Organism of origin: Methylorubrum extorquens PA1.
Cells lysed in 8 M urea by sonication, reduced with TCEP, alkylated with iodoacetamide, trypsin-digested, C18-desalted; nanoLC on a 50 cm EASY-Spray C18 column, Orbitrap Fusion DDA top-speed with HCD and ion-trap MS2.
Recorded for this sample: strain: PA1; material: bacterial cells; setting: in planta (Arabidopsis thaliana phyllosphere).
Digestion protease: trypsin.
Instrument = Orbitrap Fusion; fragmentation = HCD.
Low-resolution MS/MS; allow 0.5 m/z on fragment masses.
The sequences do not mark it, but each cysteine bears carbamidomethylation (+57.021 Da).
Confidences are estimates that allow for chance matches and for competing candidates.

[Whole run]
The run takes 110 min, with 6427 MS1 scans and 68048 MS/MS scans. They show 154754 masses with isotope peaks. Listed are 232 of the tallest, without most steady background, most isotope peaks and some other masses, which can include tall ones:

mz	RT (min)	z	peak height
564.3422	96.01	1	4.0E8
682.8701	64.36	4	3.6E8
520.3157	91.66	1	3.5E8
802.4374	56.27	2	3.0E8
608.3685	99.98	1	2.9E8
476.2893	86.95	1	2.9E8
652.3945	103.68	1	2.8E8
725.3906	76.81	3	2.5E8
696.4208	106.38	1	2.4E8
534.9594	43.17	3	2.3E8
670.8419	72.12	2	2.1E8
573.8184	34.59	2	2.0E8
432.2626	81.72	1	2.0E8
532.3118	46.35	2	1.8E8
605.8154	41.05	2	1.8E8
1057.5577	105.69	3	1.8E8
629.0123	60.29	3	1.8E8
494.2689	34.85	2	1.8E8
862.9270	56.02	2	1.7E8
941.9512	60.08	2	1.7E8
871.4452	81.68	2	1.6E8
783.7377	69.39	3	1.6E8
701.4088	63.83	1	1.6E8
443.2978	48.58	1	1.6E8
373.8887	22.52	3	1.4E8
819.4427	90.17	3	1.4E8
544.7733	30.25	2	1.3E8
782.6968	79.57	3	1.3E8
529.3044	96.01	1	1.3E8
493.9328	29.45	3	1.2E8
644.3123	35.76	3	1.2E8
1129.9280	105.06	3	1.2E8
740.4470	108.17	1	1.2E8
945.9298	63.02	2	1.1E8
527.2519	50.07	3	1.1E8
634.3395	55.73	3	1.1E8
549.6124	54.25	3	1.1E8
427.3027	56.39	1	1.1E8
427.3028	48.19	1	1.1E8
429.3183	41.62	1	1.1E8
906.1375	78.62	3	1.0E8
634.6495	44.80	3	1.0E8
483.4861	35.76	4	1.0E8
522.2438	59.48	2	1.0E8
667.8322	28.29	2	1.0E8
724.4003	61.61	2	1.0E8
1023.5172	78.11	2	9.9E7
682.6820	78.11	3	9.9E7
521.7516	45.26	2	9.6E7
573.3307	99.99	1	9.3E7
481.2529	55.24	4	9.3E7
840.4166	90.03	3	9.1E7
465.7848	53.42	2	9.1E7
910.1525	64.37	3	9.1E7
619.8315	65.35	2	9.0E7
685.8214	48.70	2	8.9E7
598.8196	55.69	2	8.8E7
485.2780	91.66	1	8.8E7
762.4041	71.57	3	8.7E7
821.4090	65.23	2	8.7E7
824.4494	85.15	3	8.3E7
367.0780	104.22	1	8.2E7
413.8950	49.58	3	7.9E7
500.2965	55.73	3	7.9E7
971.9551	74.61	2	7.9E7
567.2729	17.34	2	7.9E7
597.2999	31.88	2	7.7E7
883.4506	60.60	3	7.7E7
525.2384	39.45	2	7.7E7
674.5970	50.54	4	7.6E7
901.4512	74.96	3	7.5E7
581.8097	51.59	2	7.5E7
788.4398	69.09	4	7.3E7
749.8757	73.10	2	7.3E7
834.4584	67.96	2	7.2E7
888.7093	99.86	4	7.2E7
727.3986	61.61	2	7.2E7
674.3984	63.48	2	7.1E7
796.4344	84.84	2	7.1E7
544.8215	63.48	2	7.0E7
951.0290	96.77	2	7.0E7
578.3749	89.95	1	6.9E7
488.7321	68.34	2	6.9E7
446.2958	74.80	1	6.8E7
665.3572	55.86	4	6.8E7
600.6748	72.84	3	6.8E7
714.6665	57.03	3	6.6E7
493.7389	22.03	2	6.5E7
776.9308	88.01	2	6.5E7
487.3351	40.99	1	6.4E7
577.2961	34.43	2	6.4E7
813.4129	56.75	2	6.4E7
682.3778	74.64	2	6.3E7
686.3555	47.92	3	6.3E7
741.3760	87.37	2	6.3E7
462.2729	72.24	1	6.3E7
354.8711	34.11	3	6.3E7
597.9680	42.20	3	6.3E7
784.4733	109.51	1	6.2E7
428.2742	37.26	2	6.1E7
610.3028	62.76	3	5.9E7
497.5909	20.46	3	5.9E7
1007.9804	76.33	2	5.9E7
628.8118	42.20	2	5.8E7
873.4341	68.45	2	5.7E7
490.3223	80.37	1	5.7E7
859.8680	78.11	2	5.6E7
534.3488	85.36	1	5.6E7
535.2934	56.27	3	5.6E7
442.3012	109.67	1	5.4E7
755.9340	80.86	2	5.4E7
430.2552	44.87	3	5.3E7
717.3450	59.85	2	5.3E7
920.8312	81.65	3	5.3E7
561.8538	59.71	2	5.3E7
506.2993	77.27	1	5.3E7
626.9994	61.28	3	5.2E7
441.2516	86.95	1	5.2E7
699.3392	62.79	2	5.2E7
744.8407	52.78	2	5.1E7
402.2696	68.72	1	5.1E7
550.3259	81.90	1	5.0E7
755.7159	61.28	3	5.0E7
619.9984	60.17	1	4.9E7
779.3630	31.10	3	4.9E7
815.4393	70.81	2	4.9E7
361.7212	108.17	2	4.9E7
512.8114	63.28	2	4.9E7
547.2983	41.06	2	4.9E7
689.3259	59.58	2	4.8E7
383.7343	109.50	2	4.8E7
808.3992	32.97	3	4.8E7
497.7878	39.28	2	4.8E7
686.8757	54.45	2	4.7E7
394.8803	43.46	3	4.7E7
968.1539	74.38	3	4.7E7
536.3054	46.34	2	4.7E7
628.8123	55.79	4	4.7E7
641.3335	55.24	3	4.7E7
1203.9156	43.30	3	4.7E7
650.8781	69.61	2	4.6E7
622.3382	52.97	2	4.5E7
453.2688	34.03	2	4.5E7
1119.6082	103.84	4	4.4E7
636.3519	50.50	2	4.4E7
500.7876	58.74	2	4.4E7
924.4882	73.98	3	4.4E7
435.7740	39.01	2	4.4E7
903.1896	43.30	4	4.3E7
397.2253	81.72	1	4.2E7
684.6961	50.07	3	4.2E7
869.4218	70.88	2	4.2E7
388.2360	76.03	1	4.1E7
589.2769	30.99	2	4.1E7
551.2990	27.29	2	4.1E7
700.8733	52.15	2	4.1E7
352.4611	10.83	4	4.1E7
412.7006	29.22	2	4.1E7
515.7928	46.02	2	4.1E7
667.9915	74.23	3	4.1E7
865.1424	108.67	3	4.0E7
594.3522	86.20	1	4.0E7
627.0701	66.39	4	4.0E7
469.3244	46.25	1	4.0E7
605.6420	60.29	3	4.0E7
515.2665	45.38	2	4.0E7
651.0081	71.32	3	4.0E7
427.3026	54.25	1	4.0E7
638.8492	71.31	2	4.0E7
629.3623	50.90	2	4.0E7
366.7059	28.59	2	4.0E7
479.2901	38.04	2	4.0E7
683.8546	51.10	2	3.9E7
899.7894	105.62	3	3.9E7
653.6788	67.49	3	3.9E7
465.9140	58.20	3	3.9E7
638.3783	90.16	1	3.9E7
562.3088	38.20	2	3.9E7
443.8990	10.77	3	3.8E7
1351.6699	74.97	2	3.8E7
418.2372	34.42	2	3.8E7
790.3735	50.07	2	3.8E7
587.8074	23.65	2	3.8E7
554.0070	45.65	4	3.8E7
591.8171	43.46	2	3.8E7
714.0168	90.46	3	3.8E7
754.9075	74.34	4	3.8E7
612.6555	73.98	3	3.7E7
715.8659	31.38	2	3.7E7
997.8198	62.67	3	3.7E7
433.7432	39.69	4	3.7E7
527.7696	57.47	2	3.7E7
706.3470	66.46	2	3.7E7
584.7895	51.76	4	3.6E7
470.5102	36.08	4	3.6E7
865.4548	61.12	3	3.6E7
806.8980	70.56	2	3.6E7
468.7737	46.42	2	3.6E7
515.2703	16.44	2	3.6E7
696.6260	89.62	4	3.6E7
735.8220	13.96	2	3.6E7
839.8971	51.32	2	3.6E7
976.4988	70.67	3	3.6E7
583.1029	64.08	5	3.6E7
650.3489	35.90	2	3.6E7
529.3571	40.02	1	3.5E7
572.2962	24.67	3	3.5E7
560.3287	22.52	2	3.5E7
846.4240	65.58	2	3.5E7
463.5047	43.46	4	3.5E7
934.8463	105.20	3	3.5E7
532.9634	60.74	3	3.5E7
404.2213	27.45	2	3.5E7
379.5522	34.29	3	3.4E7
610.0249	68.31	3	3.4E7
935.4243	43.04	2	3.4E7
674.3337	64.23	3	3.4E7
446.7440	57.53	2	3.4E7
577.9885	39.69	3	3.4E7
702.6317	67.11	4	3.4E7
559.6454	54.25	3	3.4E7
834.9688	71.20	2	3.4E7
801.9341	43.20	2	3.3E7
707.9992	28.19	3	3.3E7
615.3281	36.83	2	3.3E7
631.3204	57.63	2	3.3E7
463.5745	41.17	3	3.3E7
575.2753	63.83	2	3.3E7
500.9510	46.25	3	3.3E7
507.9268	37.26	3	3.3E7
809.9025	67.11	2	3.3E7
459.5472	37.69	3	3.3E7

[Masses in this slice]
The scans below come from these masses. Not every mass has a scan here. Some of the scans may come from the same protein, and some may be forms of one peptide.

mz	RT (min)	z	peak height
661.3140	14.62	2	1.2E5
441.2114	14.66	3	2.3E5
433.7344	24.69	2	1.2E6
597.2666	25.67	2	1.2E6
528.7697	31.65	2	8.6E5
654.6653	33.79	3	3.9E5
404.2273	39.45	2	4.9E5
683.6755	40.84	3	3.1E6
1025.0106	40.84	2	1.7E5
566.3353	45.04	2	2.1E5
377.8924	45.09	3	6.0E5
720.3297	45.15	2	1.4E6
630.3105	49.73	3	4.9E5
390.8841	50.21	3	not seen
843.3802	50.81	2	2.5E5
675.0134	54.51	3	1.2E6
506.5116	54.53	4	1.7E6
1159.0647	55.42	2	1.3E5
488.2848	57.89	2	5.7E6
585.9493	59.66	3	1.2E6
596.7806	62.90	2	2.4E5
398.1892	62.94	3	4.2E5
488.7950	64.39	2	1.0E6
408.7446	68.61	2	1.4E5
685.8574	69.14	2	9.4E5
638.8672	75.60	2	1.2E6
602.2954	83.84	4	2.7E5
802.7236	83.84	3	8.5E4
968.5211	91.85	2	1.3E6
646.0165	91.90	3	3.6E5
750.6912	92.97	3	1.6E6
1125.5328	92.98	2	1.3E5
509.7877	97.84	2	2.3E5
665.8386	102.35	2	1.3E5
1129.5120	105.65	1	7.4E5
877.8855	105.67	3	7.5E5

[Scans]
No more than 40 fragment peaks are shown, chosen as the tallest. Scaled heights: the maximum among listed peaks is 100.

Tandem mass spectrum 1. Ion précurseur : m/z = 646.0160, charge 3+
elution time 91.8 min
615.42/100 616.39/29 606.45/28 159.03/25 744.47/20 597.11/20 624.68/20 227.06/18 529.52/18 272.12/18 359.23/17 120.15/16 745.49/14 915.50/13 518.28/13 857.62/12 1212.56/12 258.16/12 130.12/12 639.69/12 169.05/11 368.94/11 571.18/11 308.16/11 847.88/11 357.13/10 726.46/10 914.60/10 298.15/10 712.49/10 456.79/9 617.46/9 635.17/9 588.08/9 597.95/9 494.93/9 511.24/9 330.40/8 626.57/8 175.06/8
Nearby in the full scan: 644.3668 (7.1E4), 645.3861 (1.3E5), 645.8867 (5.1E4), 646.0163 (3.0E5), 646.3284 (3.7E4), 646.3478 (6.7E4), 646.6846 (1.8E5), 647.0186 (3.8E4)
Candidate: TAWVAPVPEAGLEPFVPR
Est. probability: 99%
Protein: 6-phosphogluconolactonase (pgl, A0AAX3WF88, Methylorubrum extorquens)
Labelled peaks: 175.06 (y1); 272.12 (y2); 518.28 (y4); 615.42 (y5); 308.16 (y5^2); 744.47 (y6); 857.62 (y7); 914.60 (y8); 606.45 (y11^2); 359.23 (b3); 529.52 (b5); 626.57 (b6); 597.11 (b12^2); 726.46 (y6-18); 511.24 (b5-18); 588.08 (b12-18^2); 120.15 (immonium F); 159.03 (immonium W); 616.39 (y5 M+1)

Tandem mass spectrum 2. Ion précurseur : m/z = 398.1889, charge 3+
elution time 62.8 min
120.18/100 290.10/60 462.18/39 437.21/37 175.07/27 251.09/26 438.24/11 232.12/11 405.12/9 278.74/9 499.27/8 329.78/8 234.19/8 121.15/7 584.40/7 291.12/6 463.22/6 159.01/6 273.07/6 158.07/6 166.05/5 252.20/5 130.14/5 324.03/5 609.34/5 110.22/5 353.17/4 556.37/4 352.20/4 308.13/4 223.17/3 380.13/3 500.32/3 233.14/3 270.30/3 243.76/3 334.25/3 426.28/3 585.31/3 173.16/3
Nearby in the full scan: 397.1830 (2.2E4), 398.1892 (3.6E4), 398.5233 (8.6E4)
Candidate: IHWFFGDDR
Est. probability: 99%
Protein: 6-phosphogluconolactonase (pgl, A0AAX3WF88, Methylorubrum extorquens)
Labelled peaks: 175.07 (y1); 290.10 (y2); 405.12 (y3); 462.18 (y4); 609.34 (y5); 251.09 (b2); 437.21 (b3); 584.40 (b4); 158.07 (y1-17); 273.07 (y2-17); 120.18 (immonium F); 159.01 (immonium W); 438.24 (b3 M+1); 463.22 (y4 M+1); 585.31 (b4 M+1)

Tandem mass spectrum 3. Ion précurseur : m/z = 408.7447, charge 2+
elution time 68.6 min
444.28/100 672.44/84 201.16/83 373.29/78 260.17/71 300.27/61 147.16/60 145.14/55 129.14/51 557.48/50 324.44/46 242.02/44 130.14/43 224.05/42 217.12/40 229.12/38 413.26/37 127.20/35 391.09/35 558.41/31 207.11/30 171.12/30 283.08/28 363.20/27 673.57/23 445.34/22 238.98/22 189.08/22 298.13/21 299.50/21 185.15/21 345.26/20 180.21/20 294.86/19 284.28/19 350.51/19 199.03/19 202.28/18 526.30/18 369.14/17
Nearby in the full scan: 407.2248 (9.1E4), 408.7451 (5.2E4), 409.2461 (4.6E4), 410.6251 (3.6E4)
Candidate: KDEALLK
Est. probability: 70%
Protein: Major capsid protein (TK0001_0211, A0A2N9AHI2, Methylorubrum extorquens), if the peptide is right
Labelled peaks: 147.16 (y1); 260.17 (y2); 557.48 (b5); 129.14 (y1-18); 345.26 (a3); 373.29 (y3 or b3); 444.28 (y4 or b4)

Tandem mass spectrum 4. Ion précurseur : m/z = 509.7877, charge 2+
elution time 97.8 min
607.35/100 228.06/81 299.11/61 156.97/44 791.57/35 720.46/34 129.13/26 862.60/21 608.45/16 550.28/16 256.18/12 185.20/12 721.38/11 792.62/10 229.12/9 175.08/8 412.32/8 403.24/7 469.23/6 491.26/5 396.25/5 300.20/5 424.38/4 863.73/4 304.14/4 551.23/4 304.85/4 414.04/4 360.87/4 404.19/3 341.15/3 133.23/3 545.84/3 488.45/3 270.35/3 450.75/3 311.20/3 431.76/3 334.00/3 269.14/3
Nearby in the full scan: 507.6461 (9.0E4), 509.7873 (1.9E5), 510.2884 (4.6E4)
Candidate: (carb)-LAALGFVER
Est. probability: 90%
Protein: Transcriptional regulator, MarR family (TK0001_5374, A0A2N9AXC1, Methylorubrum extorquens)
Labelled peaks: 175.08 (y1); 304.14 (y2); 403.24 (y3); 550.28 (y4); 607.35 (y5); 720.46 (y6); 360.87 (y6^2); 791.57 (y7); 396.25 (y7^2); 862.60 (y8); 431.76 (y8^2); 156.97 (b1); 228.06 (b2); 299.11 (b3); 412.32 (b4); 469.23 (b5); 129.13 (a1); 551.23 (y4 M+1); 608.45 (y5 M+1); 721.38 (y6 M+1); 792.62 (y7 M+1); 863.73 (y8 M+1)

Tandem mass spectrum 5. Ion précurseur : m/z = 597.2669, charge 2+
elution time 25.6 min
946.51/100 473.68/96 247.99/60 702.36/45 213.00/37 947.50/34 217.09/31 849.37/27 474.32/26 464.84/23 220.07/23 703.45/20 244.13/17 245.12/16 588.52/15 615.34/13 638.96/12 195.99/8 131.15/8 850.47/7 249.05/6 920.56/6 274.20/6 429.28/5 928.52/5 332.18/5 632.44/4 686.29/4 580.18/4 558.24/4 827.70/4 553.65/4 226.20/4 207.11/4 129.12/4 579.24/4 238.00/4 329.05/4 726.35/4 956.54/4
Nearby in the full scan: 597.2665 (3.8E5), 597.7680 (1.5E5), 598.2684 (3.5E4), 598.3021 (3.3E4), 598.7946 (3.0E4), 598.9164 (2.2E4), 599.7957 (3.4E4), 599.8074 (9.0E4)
Candidate: SCPFSGENAPK
Est. probability: 99%
Protein: Small ribosomal subunit protein bS18 (rpsR, A9W8G3, Methylorubrum extorquens)
Labelled peaks: 244.13 (y2); 429.28 (y4); 558.24 (y5); 615.34 (y6); 702.36 (y7); 849.37 (y8); 946.51 (y9); 473.68 (y9^2); 247.99 (b2); 579.24 (b5); 129.12 (y1-18); 226.20 (y2-18); 928.52 (y9-18); 464.84 (y9-18^2); 220.07 (a2); 588.52 (precursor-18^2); 703.45 (y7 M+1); 850.47 (y8 M+1); 947.50 (y9 M+1)

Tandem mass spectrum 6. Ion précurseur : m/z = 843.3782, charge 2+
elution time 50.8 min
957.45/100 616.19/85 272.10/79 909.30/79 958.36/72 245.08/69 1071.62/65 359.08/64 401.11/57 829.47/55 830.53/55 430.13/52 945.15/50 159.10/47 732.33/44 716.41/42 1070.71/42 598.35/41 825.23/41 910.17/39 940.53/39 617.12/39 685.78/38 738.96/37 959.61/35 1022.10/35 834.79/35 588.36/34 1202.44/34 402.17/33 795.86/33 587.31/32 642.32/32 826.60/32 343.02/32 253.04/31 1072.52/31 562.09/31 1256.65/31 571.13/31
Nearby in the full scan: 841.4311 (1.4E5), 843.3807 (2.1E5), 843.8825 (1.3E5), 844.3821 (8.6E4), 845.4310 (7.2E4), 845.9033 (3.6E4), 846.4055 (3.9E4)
Candidate: DENAWIQNQADEPR
Est. probability: 99%
Protein: Invasion associated locus b family protein (KEC54_18135, A0AAX3WA76, Methylorubrum extorquens)
Labelled peaks: 272.10 (y2); 401.11 (y3); 587.31 (y5); 829.47 (y7); 957.45 (y8); 1256.65 (y10); 245.08 (b2); 359.08 (b3); 430.13 (b4); 616.19 (b5); 159.10 (immonium W); 617.12 (b5 M+1); 958.36 (y8 M+1)

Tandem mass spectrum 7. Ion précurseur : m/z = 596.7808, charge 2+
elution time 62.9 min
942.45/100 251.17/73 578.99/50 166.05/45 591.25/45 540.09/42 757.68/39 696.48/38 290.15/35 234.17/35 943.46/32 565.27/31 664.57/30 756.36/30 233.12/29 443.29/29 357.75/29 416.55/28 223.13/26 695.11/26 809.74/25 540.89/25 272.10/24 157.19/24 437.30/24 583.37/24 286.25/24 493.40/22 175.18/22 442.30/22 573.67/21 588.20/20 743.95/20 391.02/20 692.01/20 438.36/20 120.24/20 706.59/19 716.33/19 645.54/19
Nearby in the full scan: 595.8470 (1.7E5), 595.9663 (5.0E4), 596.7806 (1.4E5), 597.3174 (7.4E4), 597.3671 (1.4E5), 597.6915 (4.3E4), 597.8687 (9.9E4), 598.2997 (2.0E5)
Same neutral mass as scan 2, in a different charge state and at about the same time. Recurring here: scan 2's b2, b3, y1 and y2.
Candidate: IHWFFGDDR
Est. probability: 99%
Protein: 6-phosphogluconolactonase (pgl, A0AAX3WF88, Methylorubrum extorquens)
Labelled peaks: 175.18 (y1); 290.15 (y2); 756.36 (y6); 942.45 (y7); 251.17 (b2); 437.30 (b3); 157.19 (y1-18); 272.10 (y2-18); 233.12 (b2-18); 223.13 (a2); 120.24 (immonium F); 943.46 (y7 M+1)

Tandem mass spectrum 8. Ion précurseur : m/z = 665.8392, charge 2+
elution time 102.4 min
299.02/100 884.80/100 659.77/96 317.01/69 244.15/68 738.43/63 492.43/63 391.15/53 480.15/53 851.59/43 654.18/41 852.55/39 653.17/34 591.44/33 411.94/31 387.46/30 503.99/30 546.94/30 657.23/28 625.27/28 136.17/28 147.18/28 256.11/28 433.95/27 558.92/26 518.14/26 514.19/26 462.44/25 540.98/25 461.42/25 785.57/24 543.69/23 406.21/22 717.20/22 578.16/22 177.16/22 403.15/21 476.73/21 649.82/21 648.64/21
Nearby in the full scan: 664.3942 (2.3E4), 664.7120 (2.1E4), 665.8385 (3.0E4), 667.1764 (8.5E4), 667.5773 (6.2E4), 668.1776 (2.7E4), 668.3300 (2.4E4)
Candidate: (carb)-DTGYLFVTFPK
Est. probability: 80%
Protein: Invasion associated locus b family protein (KEC54_18135, A0AAX3WA76, Methylorubrum extorquens), if the peptide is right
Labelled peaks: 147.18 (y1); 244.15 (y2); 391.15 (y3); 492.43 (y4); 591.44 (y5); 738.43 (y6); 851.59 (y7); 317.01 (b3); 480.15 (b4); 299.02 (b3-18); 136.17 (immonium Y)

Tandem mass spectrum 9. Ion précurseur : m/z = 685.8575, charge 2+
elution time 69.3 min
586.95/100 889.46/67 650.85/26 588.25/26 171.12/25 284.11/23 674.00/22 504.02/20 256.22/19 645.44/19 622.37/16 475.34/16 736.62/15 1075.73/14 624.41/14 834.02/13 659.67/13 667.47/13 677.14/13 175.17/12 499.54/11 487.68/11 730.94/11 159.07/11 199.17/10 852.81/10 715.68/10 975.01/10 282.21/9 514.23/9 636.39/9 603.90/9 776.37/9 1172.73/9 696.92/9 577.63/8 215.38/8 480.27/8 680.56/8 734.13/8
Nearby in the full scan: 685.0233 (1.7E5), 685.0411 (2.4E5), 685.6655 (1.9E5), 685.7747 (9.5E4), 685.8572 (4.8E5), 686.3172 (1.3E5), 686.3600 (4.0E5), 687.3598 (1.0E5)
Candidate: VVPWDDALSNVR
Est. probability: 99%
Protein: 6-phosphogluconolactonase (pgl, A0AAX3WF88, Methylorubrum extorquens)
Labelled peaks: 175.17 (y1); 475.34 (y4); 588.25 (y5); 889.46 (y8); 1172.73 (y10); 586.95 (y10^2); 636.39 (y11^2); 199.17 (b2); 256.22 (y2-18); 171.12 (a2); 677.14 (precursor-18^2); 159.07 (immonium W)

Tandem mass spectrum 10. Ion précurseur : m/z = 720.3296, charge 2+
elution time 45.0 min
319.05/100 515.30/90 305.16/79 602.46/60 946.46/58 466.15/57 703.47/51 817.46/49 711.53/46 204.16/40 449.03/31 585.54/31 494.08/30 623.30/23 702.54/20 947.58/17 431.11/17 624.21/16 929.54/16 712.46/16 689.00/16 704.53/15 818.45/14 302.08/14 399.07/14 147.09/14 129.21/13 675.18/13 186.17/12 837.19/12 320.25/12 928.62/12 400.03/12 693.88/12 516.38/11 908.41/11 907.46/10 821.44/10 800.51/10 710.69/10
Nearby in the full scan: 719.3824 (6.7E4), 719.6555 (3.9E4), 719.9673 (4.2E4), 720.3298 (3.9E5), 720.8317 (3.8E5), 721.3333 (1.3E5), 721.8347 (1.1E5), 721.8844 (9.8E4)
Candidate: no confident match

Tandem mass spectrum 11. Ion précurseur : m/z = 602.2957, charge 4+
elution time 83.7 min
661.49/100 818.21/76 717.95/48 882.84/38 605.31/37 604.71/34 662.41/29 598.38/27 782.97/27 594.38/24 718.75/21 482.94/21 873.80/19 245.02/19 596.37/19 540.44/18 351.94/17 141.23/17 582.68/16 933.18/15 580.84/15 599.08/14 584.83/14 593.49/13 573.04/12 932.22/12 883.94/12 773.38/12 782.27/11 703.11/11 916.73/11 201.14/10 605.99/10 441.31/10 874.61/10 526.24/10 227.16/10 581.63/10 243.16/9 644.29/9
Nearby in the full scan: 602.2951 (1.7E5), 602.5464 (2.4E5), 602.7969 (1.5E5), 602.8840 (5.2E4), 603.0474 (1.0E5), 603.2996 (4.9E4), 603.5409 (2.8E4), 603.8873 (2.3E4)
Candidate: IWDEVEAELLEDFDNKERR
Est. probability: 99%
Protein: Transcriptional regulator, MarR family (TK0001_5374, A0A2N9AXC1, Methylorubrum extorquens)
Labelled peaks: 351.94 (y5^2); 482.94 (y7^2); 540.44 (y8^2); 604.71 (y9^2); 661.49 (y10^2); 717.95 (y11^2); 782.27 (y12^2); 818.21 (y13^2); 882.84 (y14^2); 932.22 (y15^2); 703.11 (y17^3); 526.24 (b4-18)

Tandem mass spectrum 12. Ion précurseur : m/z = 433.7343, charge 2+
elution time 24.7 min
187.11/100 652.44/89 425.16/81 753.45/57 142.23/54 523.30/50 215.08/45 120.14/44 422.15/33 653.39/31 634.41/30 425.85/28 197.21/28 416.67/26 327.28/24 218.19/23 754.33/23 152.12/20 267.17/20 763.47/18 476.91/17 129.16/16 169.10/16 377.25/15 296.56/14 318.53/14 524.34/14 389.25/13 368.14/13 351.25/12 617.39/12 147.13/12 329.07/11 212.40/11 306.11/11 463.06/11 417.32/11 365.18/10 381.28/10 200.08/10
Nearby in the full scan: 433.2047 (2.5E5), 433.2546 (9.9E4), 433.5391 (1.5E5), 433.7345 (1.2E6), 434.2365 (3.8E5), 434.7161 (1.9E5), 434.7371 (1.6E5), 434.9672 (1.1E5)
Candidate: LTETGFAK
Est. probability: 99%
Protein: Transcriptional regulator, MarR family (TK0001_5374, A0A2N9AXC1, Methylorubrum extorquens)
Labelled peaks: 147.13 (y1); 218.19 (y2); 365.18 (y3); 422.15 (y4); 523.30 (y5); 652.44 (y6); 753.45 (y7); 377.25 (y7^2); 215.08 (b2); 129.16 (y1-18); 200.08 (y2-18); 197.21 (b2-18); 187.11 (a2); 425.16 (precursor-18^2); 120.14 (immonium F); 524.34 (y5 M+1); 653.39 (y6 M+1); 754.33 (y7 M+1)

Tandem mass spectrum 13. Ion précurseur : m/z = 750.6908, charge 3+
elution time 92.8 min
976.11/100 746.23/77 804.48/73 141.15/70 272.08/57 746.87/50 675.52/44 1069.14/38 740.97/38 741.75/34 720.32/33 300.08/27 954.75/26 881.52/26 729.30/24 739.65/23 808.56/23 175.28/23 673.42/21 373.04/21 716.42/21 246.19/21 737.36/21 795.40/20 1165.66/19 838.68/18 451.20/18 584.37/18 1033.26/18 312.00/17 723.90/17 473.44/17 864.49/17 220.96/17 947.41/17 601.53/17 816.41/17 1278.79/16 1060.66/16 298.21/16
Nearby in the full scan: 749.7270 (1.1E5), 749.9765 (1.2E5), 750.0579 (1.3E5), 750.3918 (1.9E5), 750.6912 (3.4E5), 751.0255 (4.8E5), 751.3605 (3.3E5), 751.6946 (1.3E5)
Candidate: IWDEVEAELLEDFDNKER
Est. probability: 90%
Protein: Transcriptional regulator, MarR family (TK0001_5374, A0A2N9AXC1, Methylorubrum extorquens)
Labelled peaks: 175.28 (y1); 808.56 (y6); 1165.66 (y9); 1278.79 (y10); 804.48 (y13^2); 976.11 (y16^2); 1069.14 (y17^2); 300.08 (b2); 272.08 (a2); 795.40 (b13^2 or y13-18^2)

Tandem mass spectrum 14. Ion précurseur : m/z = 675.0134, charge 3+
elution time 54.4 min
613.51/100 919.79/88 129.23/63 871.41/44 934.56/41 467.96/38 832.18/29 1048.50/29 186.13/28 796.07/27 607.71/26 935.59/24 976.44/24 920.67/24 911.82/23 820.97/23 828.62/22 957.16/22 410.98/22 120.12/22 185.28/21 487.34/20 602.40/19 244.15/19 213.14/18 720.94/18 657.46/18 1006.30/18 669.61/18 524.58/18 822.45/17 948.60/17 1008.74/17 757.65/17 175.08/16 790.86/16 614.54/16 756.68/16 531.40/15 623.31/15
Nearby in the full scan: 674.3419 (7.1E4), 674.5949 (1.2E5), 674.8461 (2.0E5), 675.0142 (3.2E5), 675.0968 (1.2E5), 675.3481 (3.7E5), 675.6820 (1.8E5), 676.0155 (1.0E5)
Candidate: GKPTQDDYALGGFADALKR
Est. probability: 99%
Protein: Invasion associated locus b family protein (KEC54_18135, A0AAX3WA76, Methylorubrum extorquens)
Labelled peaks: 175.08 (y1); 487.34 (y4); 244.15 (y4^2); 602.40 (y5); 410.98 (y7^2); 934.56 (y9); 467.96 (y9^2); 524.58 (y10^2); 756.68 (y14^2); 871.41 (y16^2); 919.79 (y17^2); 613.51 (y17^3); 186.13 (b2); 976.44 (b9); 120.12 (immonium F); 935.59 (y9 M+1)

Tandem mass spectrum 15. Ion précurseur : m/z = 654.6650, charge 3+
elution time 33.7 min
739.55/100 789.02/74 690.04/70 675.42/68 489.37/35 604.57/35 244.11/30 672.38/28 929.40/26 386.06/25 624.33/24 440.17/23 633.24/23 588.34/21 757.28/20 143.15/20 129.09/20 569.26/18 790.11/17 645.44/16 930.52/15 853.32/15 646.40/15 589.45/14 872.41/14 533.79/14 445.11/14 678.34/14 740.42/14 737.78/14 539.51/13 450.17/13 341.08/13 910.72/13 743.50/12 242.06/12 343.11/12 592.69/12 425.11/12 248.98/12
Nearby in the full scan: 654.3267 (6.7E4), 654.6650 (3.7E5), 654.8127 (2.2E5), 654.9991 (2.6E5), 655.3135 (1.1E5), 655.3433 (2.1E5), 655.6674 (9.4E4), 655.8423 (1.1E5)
Candidate: AANEVVAVAAHGEAPAQSGGR
Est. probability: 99%
Protein: Transcriptional regulator, MarR family (TK0001_5374, A0A2N9AXC1, Methylorubrum extorquens)
Labelled peaks: 672.38 (y7); 743.50 (y8); 872.41 (y9); 929.40 (y10); 533.79 (y11^2); 569.26 (y12^2); 604.57 (y13^2); 690.04 (y15^2); 739.55 (y16^2); 789.02 (y17^2); 853.32 (y18^2); 910.72 (y19^2); 143.15 (b2); 386.06 (b4); 930.52 (y10 M+1)

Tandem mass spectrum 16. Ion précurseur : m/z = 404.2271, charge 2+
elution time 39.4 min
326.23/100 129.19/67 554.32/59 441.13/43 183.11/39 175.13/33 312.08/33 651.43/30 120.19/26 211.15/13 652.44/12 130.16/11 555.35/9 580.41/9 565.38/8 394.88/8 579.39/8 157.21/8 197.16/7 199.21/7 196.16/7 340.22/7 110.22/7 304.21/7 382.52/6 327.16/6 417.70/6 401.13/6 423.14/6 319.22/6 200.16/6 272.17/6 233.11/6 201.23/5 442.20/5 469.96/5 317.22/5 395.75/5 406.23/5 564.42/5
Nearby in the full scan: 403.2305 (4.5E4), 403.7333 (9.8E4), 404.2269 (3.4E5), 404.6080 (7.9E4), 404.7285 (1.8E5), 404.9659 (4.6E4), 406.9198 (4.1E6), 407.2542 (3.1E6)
Candidate: no confident match

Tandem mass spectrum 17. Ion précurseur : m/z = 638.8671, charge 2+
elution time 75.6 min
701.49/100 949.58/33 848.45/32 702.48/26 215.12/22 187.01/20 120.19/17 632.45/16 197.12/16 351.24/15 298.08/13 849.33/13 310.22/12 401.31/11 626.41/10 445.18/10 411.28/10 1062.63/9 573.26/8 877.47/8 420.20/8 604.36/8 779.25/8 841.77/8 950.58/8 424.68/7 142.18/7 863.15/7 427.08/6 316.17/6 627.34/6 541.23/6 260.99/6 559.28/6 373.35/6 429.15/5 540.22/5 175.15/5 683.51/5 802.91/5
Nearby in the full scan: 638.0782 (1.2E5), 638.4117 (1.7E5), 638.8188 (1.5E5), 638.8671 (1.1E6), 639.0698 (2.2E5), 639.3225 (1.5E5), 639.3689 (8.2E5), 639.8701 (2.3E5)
Candidate: ITLTFPALASSR
Est. probability: 99%
Protein: 6-phosphogluconolactonase (pgl, A0AAX3WF88, Methylorubrum extorquens)
Labelled peaks: 175.15 (y1); 420.20 (y4); 604.36 (y6); 701.49 (y7); 351.24 (y7^2); 848.45 (y8); 424.68 (y8^2); 949.58 (y9); 1062.63 (y10); 215.12 (b2); 429.15 (b4); 683.51 (y7-18); 197.12 (b2-18); 310.22 (b3-18); 411.28 (b4-18); 559.28 (b5-17); 187.01 (a2); 401.31 (a4); 120.19 (immonium F); 702.48 (y7 M+1); 849.33 (y8 M+1); 950.58 (y9 M+1)

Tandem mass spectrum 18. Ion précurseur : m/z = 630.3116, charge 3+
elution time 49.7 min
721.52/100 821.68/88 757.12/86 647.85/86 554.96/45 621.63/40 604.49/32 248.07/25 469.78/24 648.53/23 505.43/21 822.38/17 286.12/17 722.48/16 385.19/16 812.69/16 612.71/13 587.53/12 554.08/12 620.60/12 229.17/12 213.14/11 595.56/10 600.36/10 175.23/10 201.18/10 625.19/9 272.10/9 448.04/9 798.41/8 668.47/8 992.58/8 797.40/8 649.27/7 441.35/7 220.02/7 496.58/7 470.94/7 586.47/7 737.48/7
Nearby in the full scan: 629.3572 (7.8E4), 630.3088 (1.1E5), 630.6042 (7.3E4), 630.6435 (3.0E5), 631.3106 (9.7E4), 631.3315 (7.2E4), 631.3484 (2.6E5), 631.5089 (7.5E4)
Candidate: SCEAFSVVAGPGMRPAPR
Est. probability: 99%
Protein: Class I SAM-dependent methyltransferase (KEC54_15100, A0AAX3W958, Methylorubrum extorquens)
Labelled peaks: 175.23 (y1); 272.10 (y2); 441.35 (y8^2); 469.78 (y9^2); 554.96 (y11^2); 604.49 (y12^2); 721.52 (y14^2); 757.12 (y15^2); 821.68 (y16^2); 248.07 (b2); 448.04 (b4); 992.58 (y10-17); 812.69 (y16-18^2); 220.02 (a2)

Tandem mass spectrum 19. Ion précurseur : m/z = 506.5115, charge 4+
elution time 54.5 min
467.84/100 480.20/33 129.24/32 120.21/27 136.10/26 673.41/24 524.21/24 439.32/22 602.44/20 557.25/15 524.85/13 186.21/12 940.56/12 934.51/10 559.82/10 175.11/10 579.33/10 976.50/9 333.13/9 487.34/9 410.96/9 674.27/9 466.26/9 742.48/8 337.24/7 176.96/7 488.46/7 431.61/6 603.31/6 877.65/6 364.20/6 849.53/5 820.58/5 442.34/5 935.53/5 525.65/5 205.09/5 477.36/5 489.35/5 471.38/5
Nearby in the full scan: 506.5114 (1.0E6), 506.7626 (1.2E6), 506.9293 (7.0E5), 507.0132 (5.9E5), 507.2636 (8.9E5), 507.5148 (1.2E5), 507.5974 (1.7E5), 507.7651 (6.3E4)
Same neutral mass as scan 14, at another charge and at about the same time. The peaks in common include that scan's b9, y1, y4, y5, y7^2, y9, y9^2 and y10^2.
Candidate: GKPTQDDYALGGFADALKR
Est. probability: 99%
Protein: Invasion associated locus b family protein (KEC54_18135, A0AAX3WA76, Methylorubrum extorquens)
Labelled peaks: 175.11 (y1); 487.34 (y4); 602.44 (y5); 673.41 (y6); 337.24 (y6^2); 410.96 (y7^2); 877.65 (y8); 439.32 (y8^2); 934.51 (y9); 467.84 (y9^2); 524.21 (y10^2); 559.82 (y11^2); 466.26 (y13^3); 186.21 (b2); 742.48 (b7); 976.50 (b9); 480.20 (b9-17^2 or b9-18^2); 120.21 (immonium F); 136.10 (immonium Y); 603.31 (y5 M+1); 674.27 (y6 M+1); 935.53 (y9 M+1)

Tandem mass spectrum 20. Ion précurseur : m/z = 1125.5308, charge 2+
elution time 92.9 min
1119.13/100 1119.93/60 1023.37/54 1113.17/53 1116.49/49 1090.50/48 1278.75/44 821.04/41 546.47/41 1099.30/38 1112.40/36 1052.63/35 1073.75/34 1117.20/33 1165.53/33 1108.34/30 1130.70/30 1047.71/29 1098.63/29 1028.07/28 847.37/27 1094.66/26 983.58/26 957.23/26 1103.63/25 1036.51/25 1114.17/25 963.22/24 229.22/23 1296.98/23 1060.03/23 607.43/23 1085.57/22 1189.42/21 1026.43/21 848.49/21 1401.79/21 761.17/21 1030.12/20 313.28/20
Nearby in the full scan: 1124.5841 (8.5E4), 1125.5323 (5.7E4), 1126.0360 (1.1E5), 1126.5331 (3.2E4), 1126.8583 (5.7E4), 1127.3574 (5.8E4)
Candidate: IWDEVEAELLEDFDNKER
Est. probability: 60%
Protein: Transcriptional regulator, MarR family (TK0001_5374, A0A2N9AXC1, Methylorubrum extorquens), if the peptide is right
Labelled peaks: 546.47 (y4); 1052.63 (y8); 1165.53 (y9); 1278.75 (y10); 1085.57 (b9); 1116.49 (precursor-18^2)

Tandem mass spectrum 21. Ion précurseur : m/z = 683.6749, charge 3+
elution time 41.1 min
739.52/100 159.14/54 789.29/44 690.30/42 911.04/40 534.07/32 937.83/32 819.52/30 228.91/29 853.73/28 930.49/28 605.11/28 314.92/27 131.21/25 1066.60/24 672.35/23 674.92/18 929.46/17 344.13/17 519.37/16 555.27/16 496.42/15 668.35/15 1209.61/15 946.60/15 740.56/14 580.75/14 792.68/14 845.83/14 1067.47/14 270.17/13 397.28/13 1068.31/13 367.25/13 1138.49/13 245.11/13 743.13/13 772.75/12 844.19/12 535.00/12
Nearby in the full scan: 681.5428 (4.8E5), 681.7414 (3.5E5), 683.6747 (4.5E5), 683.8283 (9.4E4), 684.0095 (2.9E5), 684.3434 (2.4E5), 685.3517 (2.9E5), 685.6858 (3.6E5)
Relative to scan 15, the neutral mass is about 87.03 Da heavier. Shared peaks include scan 15's y7, y10, y11^2, y15^2, y16^2, y17^2 and y18^2.
Candidate: SAANEVVAVAAHGEAPAQSGGR
Est. probability: 99%
Protein: Transcriptional regulator, MarR family (TK0001_5374, A0A2N9AXC1, Methylorubrum extorquens)
Labelled peaks: 672.35 (y7); 929.46 (y10); 1066.60 (y11); 534.07 (y11^2); 605.11 (y13^2); 690.30 (y15^2); 739.52 (y16^2); 789.29 (y17^2); 853.73 (y18^2); 159.14 (b2); 344.13 (b4); 937.83 (b21^2); 555.27 (b6-17); 1067.47 (y11 M+1)

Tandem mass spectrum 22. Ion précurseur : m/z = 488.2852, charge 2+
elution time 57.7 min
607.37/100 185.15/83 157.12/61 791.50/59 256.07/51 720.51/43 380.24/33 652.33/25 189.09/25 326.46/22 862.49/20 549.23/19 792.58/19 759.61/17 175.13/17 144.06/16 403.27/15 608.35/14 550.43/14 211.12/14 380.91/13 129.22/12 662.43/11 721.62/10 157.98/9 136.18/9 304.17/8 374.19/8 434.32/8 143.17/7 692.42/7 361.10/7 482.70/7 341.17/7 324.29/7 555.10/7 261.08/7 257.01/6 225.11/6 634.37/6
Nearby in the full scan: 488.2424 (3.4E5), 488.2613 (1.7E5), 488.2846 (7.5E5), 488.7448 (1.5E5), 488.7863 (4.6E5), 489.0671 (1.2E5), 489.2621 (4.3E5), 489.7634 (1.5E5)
Relative to scan 4, this peptide measures about 43.00 Da lighter. The peaks in common include that scan's y1, y2, y3, y5, y6, y7 and y8. Moved by the same mass: scan 4's b2 to 185.15, b3 to 256.07.
Candidate: LAALGFVER
Est. probability: 99%
Protein: Transcriptional regulator, MarR family (TK0001_5374, A0A2N9AXC1, Methylorubrum extorquens)
Labelled peaks: 175.13 (y1); 304.17 (y2); 403.27 (y3); 607.37 (y5); 720.51 (y6); 791.50 (y7); 862.49 (y8); 185.15 (b2); 256.07 (b3); 157.12 (a2 or y1-18); 608.35 (y5 M+1); 721.62 (y6 M+1); 792.58 (y7 M+1)

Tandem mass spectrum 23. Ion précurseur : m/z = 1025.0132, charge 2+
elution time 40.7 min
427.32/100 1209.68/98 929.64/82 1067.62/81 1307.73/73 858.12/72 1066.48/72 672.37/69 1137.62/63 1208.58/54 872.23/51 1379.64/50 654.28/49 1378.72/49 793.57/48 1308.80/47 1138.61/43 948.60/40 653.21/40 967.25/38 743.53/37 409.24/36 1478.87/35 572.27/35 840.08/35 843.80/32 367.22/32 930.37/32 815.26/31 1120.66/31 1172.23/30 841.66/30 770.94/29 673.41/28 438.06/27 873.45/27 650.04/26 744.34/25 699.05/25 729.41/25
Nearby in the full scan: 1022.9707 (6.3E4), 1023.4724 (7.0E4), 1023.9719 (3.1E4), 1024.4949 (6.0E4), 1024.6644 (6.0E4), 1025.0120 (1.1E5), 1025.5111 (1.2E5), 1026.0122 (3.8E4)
The same neutral mass as scan 21, in a different charge state and at about the same time. Shared peaks include that scan's y7, y10 and y11.
Candidate: SAANEVVAVAAHGEAPAQSGGR
Est. probability: 90%
Protein: Transcriptional regulator, MarR family (TK0001_5374, A0A2N9AXC1, Methylorubrum extorquens)
Labelled peaks: 672.37 (y7); 743.53 (y8); 872.23 (y9); 929.64 (y10); 1066.48 (y11); 1137.62 (y12); 1208.58 (y13); 1307.73 (y14); 1378.72 (y15); 572.27 (b6); 841.66 (b9); 1120.66 (b12); 673.41 (y7 M+1); 1138.61 (y12 M+1); 1308.80 (y14 M+1); 1379.64 (y15 M+1)

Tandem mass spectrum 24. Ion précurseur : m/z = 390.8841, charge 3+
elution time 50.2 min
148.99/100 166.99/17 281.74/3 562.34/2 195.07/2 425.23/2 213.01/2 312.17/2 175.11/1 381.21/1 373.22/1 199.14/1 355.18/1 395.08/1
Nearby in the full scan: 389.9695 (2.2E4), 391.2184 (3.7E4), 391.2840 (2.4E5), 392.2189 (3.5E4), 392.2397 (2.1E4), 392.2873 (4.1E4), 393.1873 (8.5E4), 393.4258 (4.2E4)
Candidate: no reliable match

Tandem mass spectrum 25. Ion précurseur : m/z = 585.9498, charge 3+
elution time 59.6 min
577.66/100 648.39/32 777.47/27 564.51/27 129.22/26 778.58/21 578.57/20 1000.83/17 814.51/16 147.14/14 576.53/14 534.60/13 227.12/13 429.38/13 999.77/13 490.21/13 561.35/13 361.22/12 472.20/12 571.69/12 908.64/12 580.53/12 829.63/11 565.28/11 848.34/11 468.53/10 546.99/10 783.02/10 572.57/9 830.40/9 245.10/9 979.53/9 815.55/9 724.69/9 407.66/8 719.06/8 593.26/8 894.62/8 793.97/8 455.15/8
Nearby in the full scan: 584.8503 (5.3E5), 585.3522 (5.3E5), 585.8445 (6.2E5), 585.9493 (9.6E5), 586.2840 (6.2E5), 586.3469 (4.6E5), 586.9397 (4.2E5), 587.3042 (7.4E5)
Candidate: AAAEHLLAMAESAEGER
Est. probability: 99%
Protein: 6-phosphogluconolactonase (pgl, A0AAX3WF88, Methylorubrum extorquens)
Labelled peaks: 361.22 (y3); 561.35 (y5); 648.39 (y6); 848.34 (y8); 593.26 (b6); 908.64 (b9); 455.15 (b9^2); 472.20 (y13^3 or y4-18); 777.47 (y7 or b8); 979.53 (b10 or y9)

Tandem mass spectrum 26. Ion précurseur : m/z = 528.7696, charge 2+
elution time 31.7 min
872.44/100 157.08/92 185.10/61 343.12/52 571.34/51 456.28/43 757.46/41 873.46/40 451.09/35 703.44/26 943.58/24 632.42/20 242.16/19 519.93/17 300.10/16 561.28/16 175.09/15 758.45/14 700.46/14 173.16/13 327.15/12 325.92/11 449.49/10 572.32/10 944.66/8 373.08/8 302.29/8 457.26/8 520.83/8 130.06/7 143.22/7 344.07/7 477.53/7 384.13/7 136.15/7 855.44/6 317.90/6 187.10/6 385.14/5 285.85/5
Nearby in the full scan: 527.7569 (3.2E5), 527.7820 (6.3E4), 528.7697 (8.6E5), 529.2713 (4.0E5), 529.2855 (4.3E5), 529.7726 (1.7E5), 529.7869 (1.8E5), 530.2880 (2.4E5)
Candidate: LADGEDLPAR
Est. probability: 99%
Protein: 6-phosphogluconolactonase (pgl, A0AAX3WF88, Methylorubrum extorquens)
Labelled peaks: 175.09 (y1); 343.12 (y3); 456.28 (y4); 571.34 (y5); 700.46 (y6); 757.46 (y7); 872.44 (y8); 943.58 (y9); 185.10 (b2); 300.10 (b3); 855.44 (y8-17); 157.08 (a2 or y1-18); 519.93 (precursor-18^2); 457.26 (y4 M+1); 572.32 (y5 M+1); 758.45 (y7 M+1); 873.46 (y8 M+1); 944.66 (y9 M+1)

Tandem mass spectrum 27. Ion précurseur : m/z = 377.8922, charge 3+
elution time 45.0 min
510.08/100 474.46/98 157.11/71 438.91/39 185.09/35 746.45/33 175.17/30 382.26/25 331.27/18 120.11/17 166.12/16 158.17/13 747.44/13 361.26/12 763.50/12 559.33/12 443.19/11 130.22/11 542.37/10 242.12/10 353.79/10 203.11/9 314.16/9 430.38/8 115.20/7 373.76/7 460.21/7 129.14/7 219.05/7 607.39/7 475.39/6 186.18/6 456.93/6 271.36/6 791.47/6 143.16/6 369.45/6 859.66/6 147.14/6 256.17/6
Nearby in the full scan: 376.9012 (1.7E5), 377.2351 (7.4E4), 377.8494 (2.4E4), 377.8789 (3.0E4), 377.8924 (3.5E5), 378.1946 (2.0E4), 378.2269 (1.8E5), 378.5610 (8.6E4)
Against scan 22, the neutral mass is about 156.10 Da heavier. The peaks in common include that scan's b2, b3 and y1. Shifted by that mass: scan 22's y2 to 460.21 (y3 here), y3 to 559.33 (y4 here), y5 to 763.50 (y6 here).
Candidate: LAALGFVERR
Est. probability: 99%
Protein: Transcriptional regulator, MarR family (TK0001_5374, A0A2N9AXC1, Methylorubrum extorquens)
Labelled peaks: 175.17 (y1); 331.27 (y2); 166.12 (y2^2); 460.21 (y3); 559.33 (y4); 353.79 (y5^2); 763.50 (y6); 382.26 (y6^2); 438.91 (y7^2); 474.46 (y8^2); 510.08 (y9^2); 185.09 (b2); 256.17 (b3); 369.45 (b4); 314.16 (y2-17); 443.19 (y3-17); 542.37 (y4-17); 746.45 (y6-17); 157.11 (y1-18 or a2); 120.11 (immonium F); 747.44 (y6-17 M+1)

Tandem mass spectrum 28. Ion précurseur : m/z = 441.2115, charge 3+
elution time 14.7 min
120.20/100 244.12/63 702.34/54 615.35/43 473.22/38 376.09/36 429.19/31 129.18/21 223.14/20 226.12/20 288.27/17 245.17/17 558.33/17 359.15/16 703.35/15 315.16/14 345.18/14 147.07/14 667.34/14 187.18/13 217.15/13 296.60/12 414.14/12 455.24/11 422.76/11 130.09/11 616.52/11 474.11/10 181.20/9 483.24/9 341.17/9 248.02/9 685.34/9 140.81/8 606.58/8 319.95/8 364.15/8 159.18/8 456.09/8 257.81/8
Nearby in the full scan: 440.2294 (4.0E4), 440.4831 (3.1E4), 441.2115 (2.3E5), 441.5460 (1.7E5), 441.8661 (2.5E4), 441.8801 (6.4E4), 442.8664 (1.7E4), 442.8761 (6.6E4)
Compared with scan 5, this peptide measures about 128.09 Da heavier. Recurring here: that scan's y2, y4, y5, y6 and y7. Shifted by that mass: that scan's b2 to 376.09 (b3 here).
Candidate: KSCPFSGENAPK
Est. probability: 99%
Protein: Small ribosomal subunit protein bS18 (rpsR, A9W8G3, Methylorubrum extorquens)
Labelled peaks: 147.07 (y1); 244.12 (y2); 315.16 (y3); 429.19 (y4); 558.33 (y5); 615.35 (y6); 702.34 (y7); 376.09 (b3); 473.22 (b4); 226.12 (y2-18); 455.24 (b4-18); 345.18 (b6-18^2); 120.20 (immonium F); 474.11 (b4 M+1); 616.52 (y6 M+1); 703.35 (y7 M+1)

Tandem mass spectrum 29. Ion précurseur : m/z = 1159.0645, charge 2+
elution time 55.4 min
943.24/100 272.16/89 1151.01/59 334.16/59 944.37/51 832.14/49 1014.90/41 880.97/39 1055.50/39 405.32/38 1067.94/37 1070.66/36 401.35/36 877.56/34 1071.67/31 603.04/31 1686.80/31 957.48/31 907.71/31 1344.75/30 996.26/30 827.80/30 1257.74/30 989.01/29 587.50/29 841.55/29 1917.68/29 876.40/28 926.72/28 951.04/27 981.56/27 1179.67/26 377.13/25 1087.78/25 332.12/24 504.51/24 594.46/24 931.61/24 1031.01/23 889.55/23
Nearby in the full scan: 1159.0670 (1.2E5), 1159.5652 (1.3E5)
Compared with scan 6, the neutral mass is about 631.37 Da heavier. Recurring here: that scan's y2, y3, y5 and y8. Moved by the same mass: that scan's b2 to 876.40 (b8 here).
Candidate: YGLVAKDENAWIQNQADEPR
Est. probability: 99%
Protein: Invasion associated locus b family protein (KEC54_18135, A0AAX3WA76, Methylorubrum extorquens)
Labelled peaks: 272.16 (y2); 401.35 (y3); 587.50 (y5); 957.48 (y8); 1070.66 (y9); 907.71 (y15^2); 943.24 (y16^2); 334.16 (b3); 504.51 (b5); 876.40 (b8); 405.32 (a4); 1151.01 (precursor-17^2)

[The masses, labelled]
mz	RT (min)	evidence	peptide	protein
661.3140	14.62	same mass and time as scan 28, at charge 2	KSCPFSGENAPK	rpsR
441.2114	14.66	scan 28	KSCPFSGENAPK	rpsR
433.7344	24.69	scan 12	LTETGFAK	Transcriptional regulator, MarR family (A0A2N9AXC1)
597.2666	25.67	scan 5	SCPFSGENAPK	rpsR
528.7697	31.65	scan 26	LADGEDLPAR	pgl
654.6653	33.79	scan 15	AANEVVAVAAHGEAPAQSGGR	Transcriptional regulator, MarR family (A0A2N9AXC1)
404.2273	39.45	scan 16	unlabelled	-
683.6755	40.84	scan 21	SAANEVVAVAAHGEAPAQSGGR	Transcriptional regulator, MarR family (A0A2N9AXC1)
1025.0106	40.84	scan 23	SAANEVVAVAAHGEAPAQSGGR	Transcriptional regulator, MarR family (A0A2N9AXC1)
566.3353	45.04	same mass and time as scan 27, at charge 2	LAALGFVERR	Transcriptional regulator, MarR family (A0A2N9AXC1)
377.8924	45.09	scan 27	LAALGFVERR	Transcriptional regulator, MarR family (A0A2N9AXC1)
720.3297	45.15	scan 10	unlabelled	-
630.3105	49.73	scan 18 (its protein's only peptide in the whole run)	SCEAFSVVAGPGMRPAPR	Class I SAM-dependent methyltransferase (A0AAX3W958) (rests on one peptide)
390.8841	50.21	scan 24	unlabelled	-
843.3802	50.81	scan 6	DENAWIQNQADEPR	Invasion associated locus b family protein (A0AAX3WA76)
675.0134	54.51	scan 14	GKPTQDDYALGGFADALKR	Invasion associated locus b family protein (A0AAX3WA76)
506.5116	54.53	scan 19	GKPTQDDYALGGFADALKR	Invasion associated locus b family protein (A0AAX3WA76)
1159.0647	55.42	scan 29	YGLVAKDENAWIQNQADEPR	Invasion associated locus b family protein (A0AAX3WA76)
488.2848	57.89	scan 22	LAALGFVER	Transcriptional regulator, MarR family (A0A2N9AXC1)
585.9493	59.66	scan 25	AAAEHLLAMAESAEGER	pgl
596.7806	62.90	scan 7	IHWFFGDDR	pgl
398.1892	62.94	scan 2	IHWFFGDDR	pgl
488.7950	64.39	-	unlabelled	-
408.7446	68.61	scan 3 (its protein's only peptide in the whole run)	KDEALLK (uncertain)	Major capsid protein (A0A2N9AHI2), if the peptide is right (rests on one peptide)
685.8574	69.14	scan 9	VVPWDDALSNVR	pgl
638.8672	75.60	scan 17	ITLTFPALASSR	pgl
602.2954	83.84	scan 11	IWDEVEAELLEDFDNKERR	Transcriptional regulator, MarR family (A0A2N9AXC1)
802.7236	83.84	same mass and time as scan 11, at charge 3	IWDEVEAELLEDFDNKERR	Transcriptional regulator, MarR family (A0A2N9AXC1)
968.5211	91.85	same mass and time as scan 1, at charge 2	TAWVAPVPEAGLEPFVPR	pgl
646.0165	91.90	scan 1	TAWVAPVPEAGLEPFVPR	pgl
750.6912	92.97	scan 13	IWDEVEAELLEDFDNKER	Transcriptional regulator, MarR family (A0A2N9AXC1)
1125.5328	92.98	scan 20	IWDEVEAELLEDFDNKER (uncertain)	Transcriptional regulator, MarR family (A0A2N9AXC1), if the peptide is right
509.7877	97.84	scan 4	(carb)-LAALGFVER	Transcriptional regulator, MarR family (A0A2N9AXC1)
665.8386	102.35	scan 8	(carb)-DTGYLFVTFPK (uncertain)	Invasion associated locus b family protein (A0AAX3WA76), if the peptide is right
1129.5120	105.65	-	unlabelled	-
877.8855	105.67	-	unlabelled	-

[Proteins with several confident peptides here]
- Scans 1, 2, 7, 9, 17, 25 and 26: 6 peptides of 6-phosphogluconolactonase (pgl, A0AAX3WF88, Methylorubrum extorquens). These scans cover residues 20-36, 68-88, 168-197 and 215-224 of its 243 residues.
- Scans 4, 11, 12, 13, 15, 21, 22, 23 and 27: 7 peptides of Transcriptional regulator, MarR family (TK0001_5374, A0A2N9AXC1, Methylorubrum extorquens). These scans cover residues 8-29, 115-124, 137-144 and 151-169 of its 219 residues. Scan 20 may belong here too.
- Scans 5 and 28: 2 peptides of Small ribosomal subunit protein bS18 (rpsR, A9W8G3, Methylorubrum extorquens). These scans cover residues 20-31 of its 84 residues.
- Scans 6, 14, 19 and 29: 3 peptides of Invasion associated locus b family protein (KEC54_18135, A0AAX3WA76, Methylorubrum extorquens). These scans cover residues 164-183 and 203-221 of its 227 residues. Scan 8 may belong here too.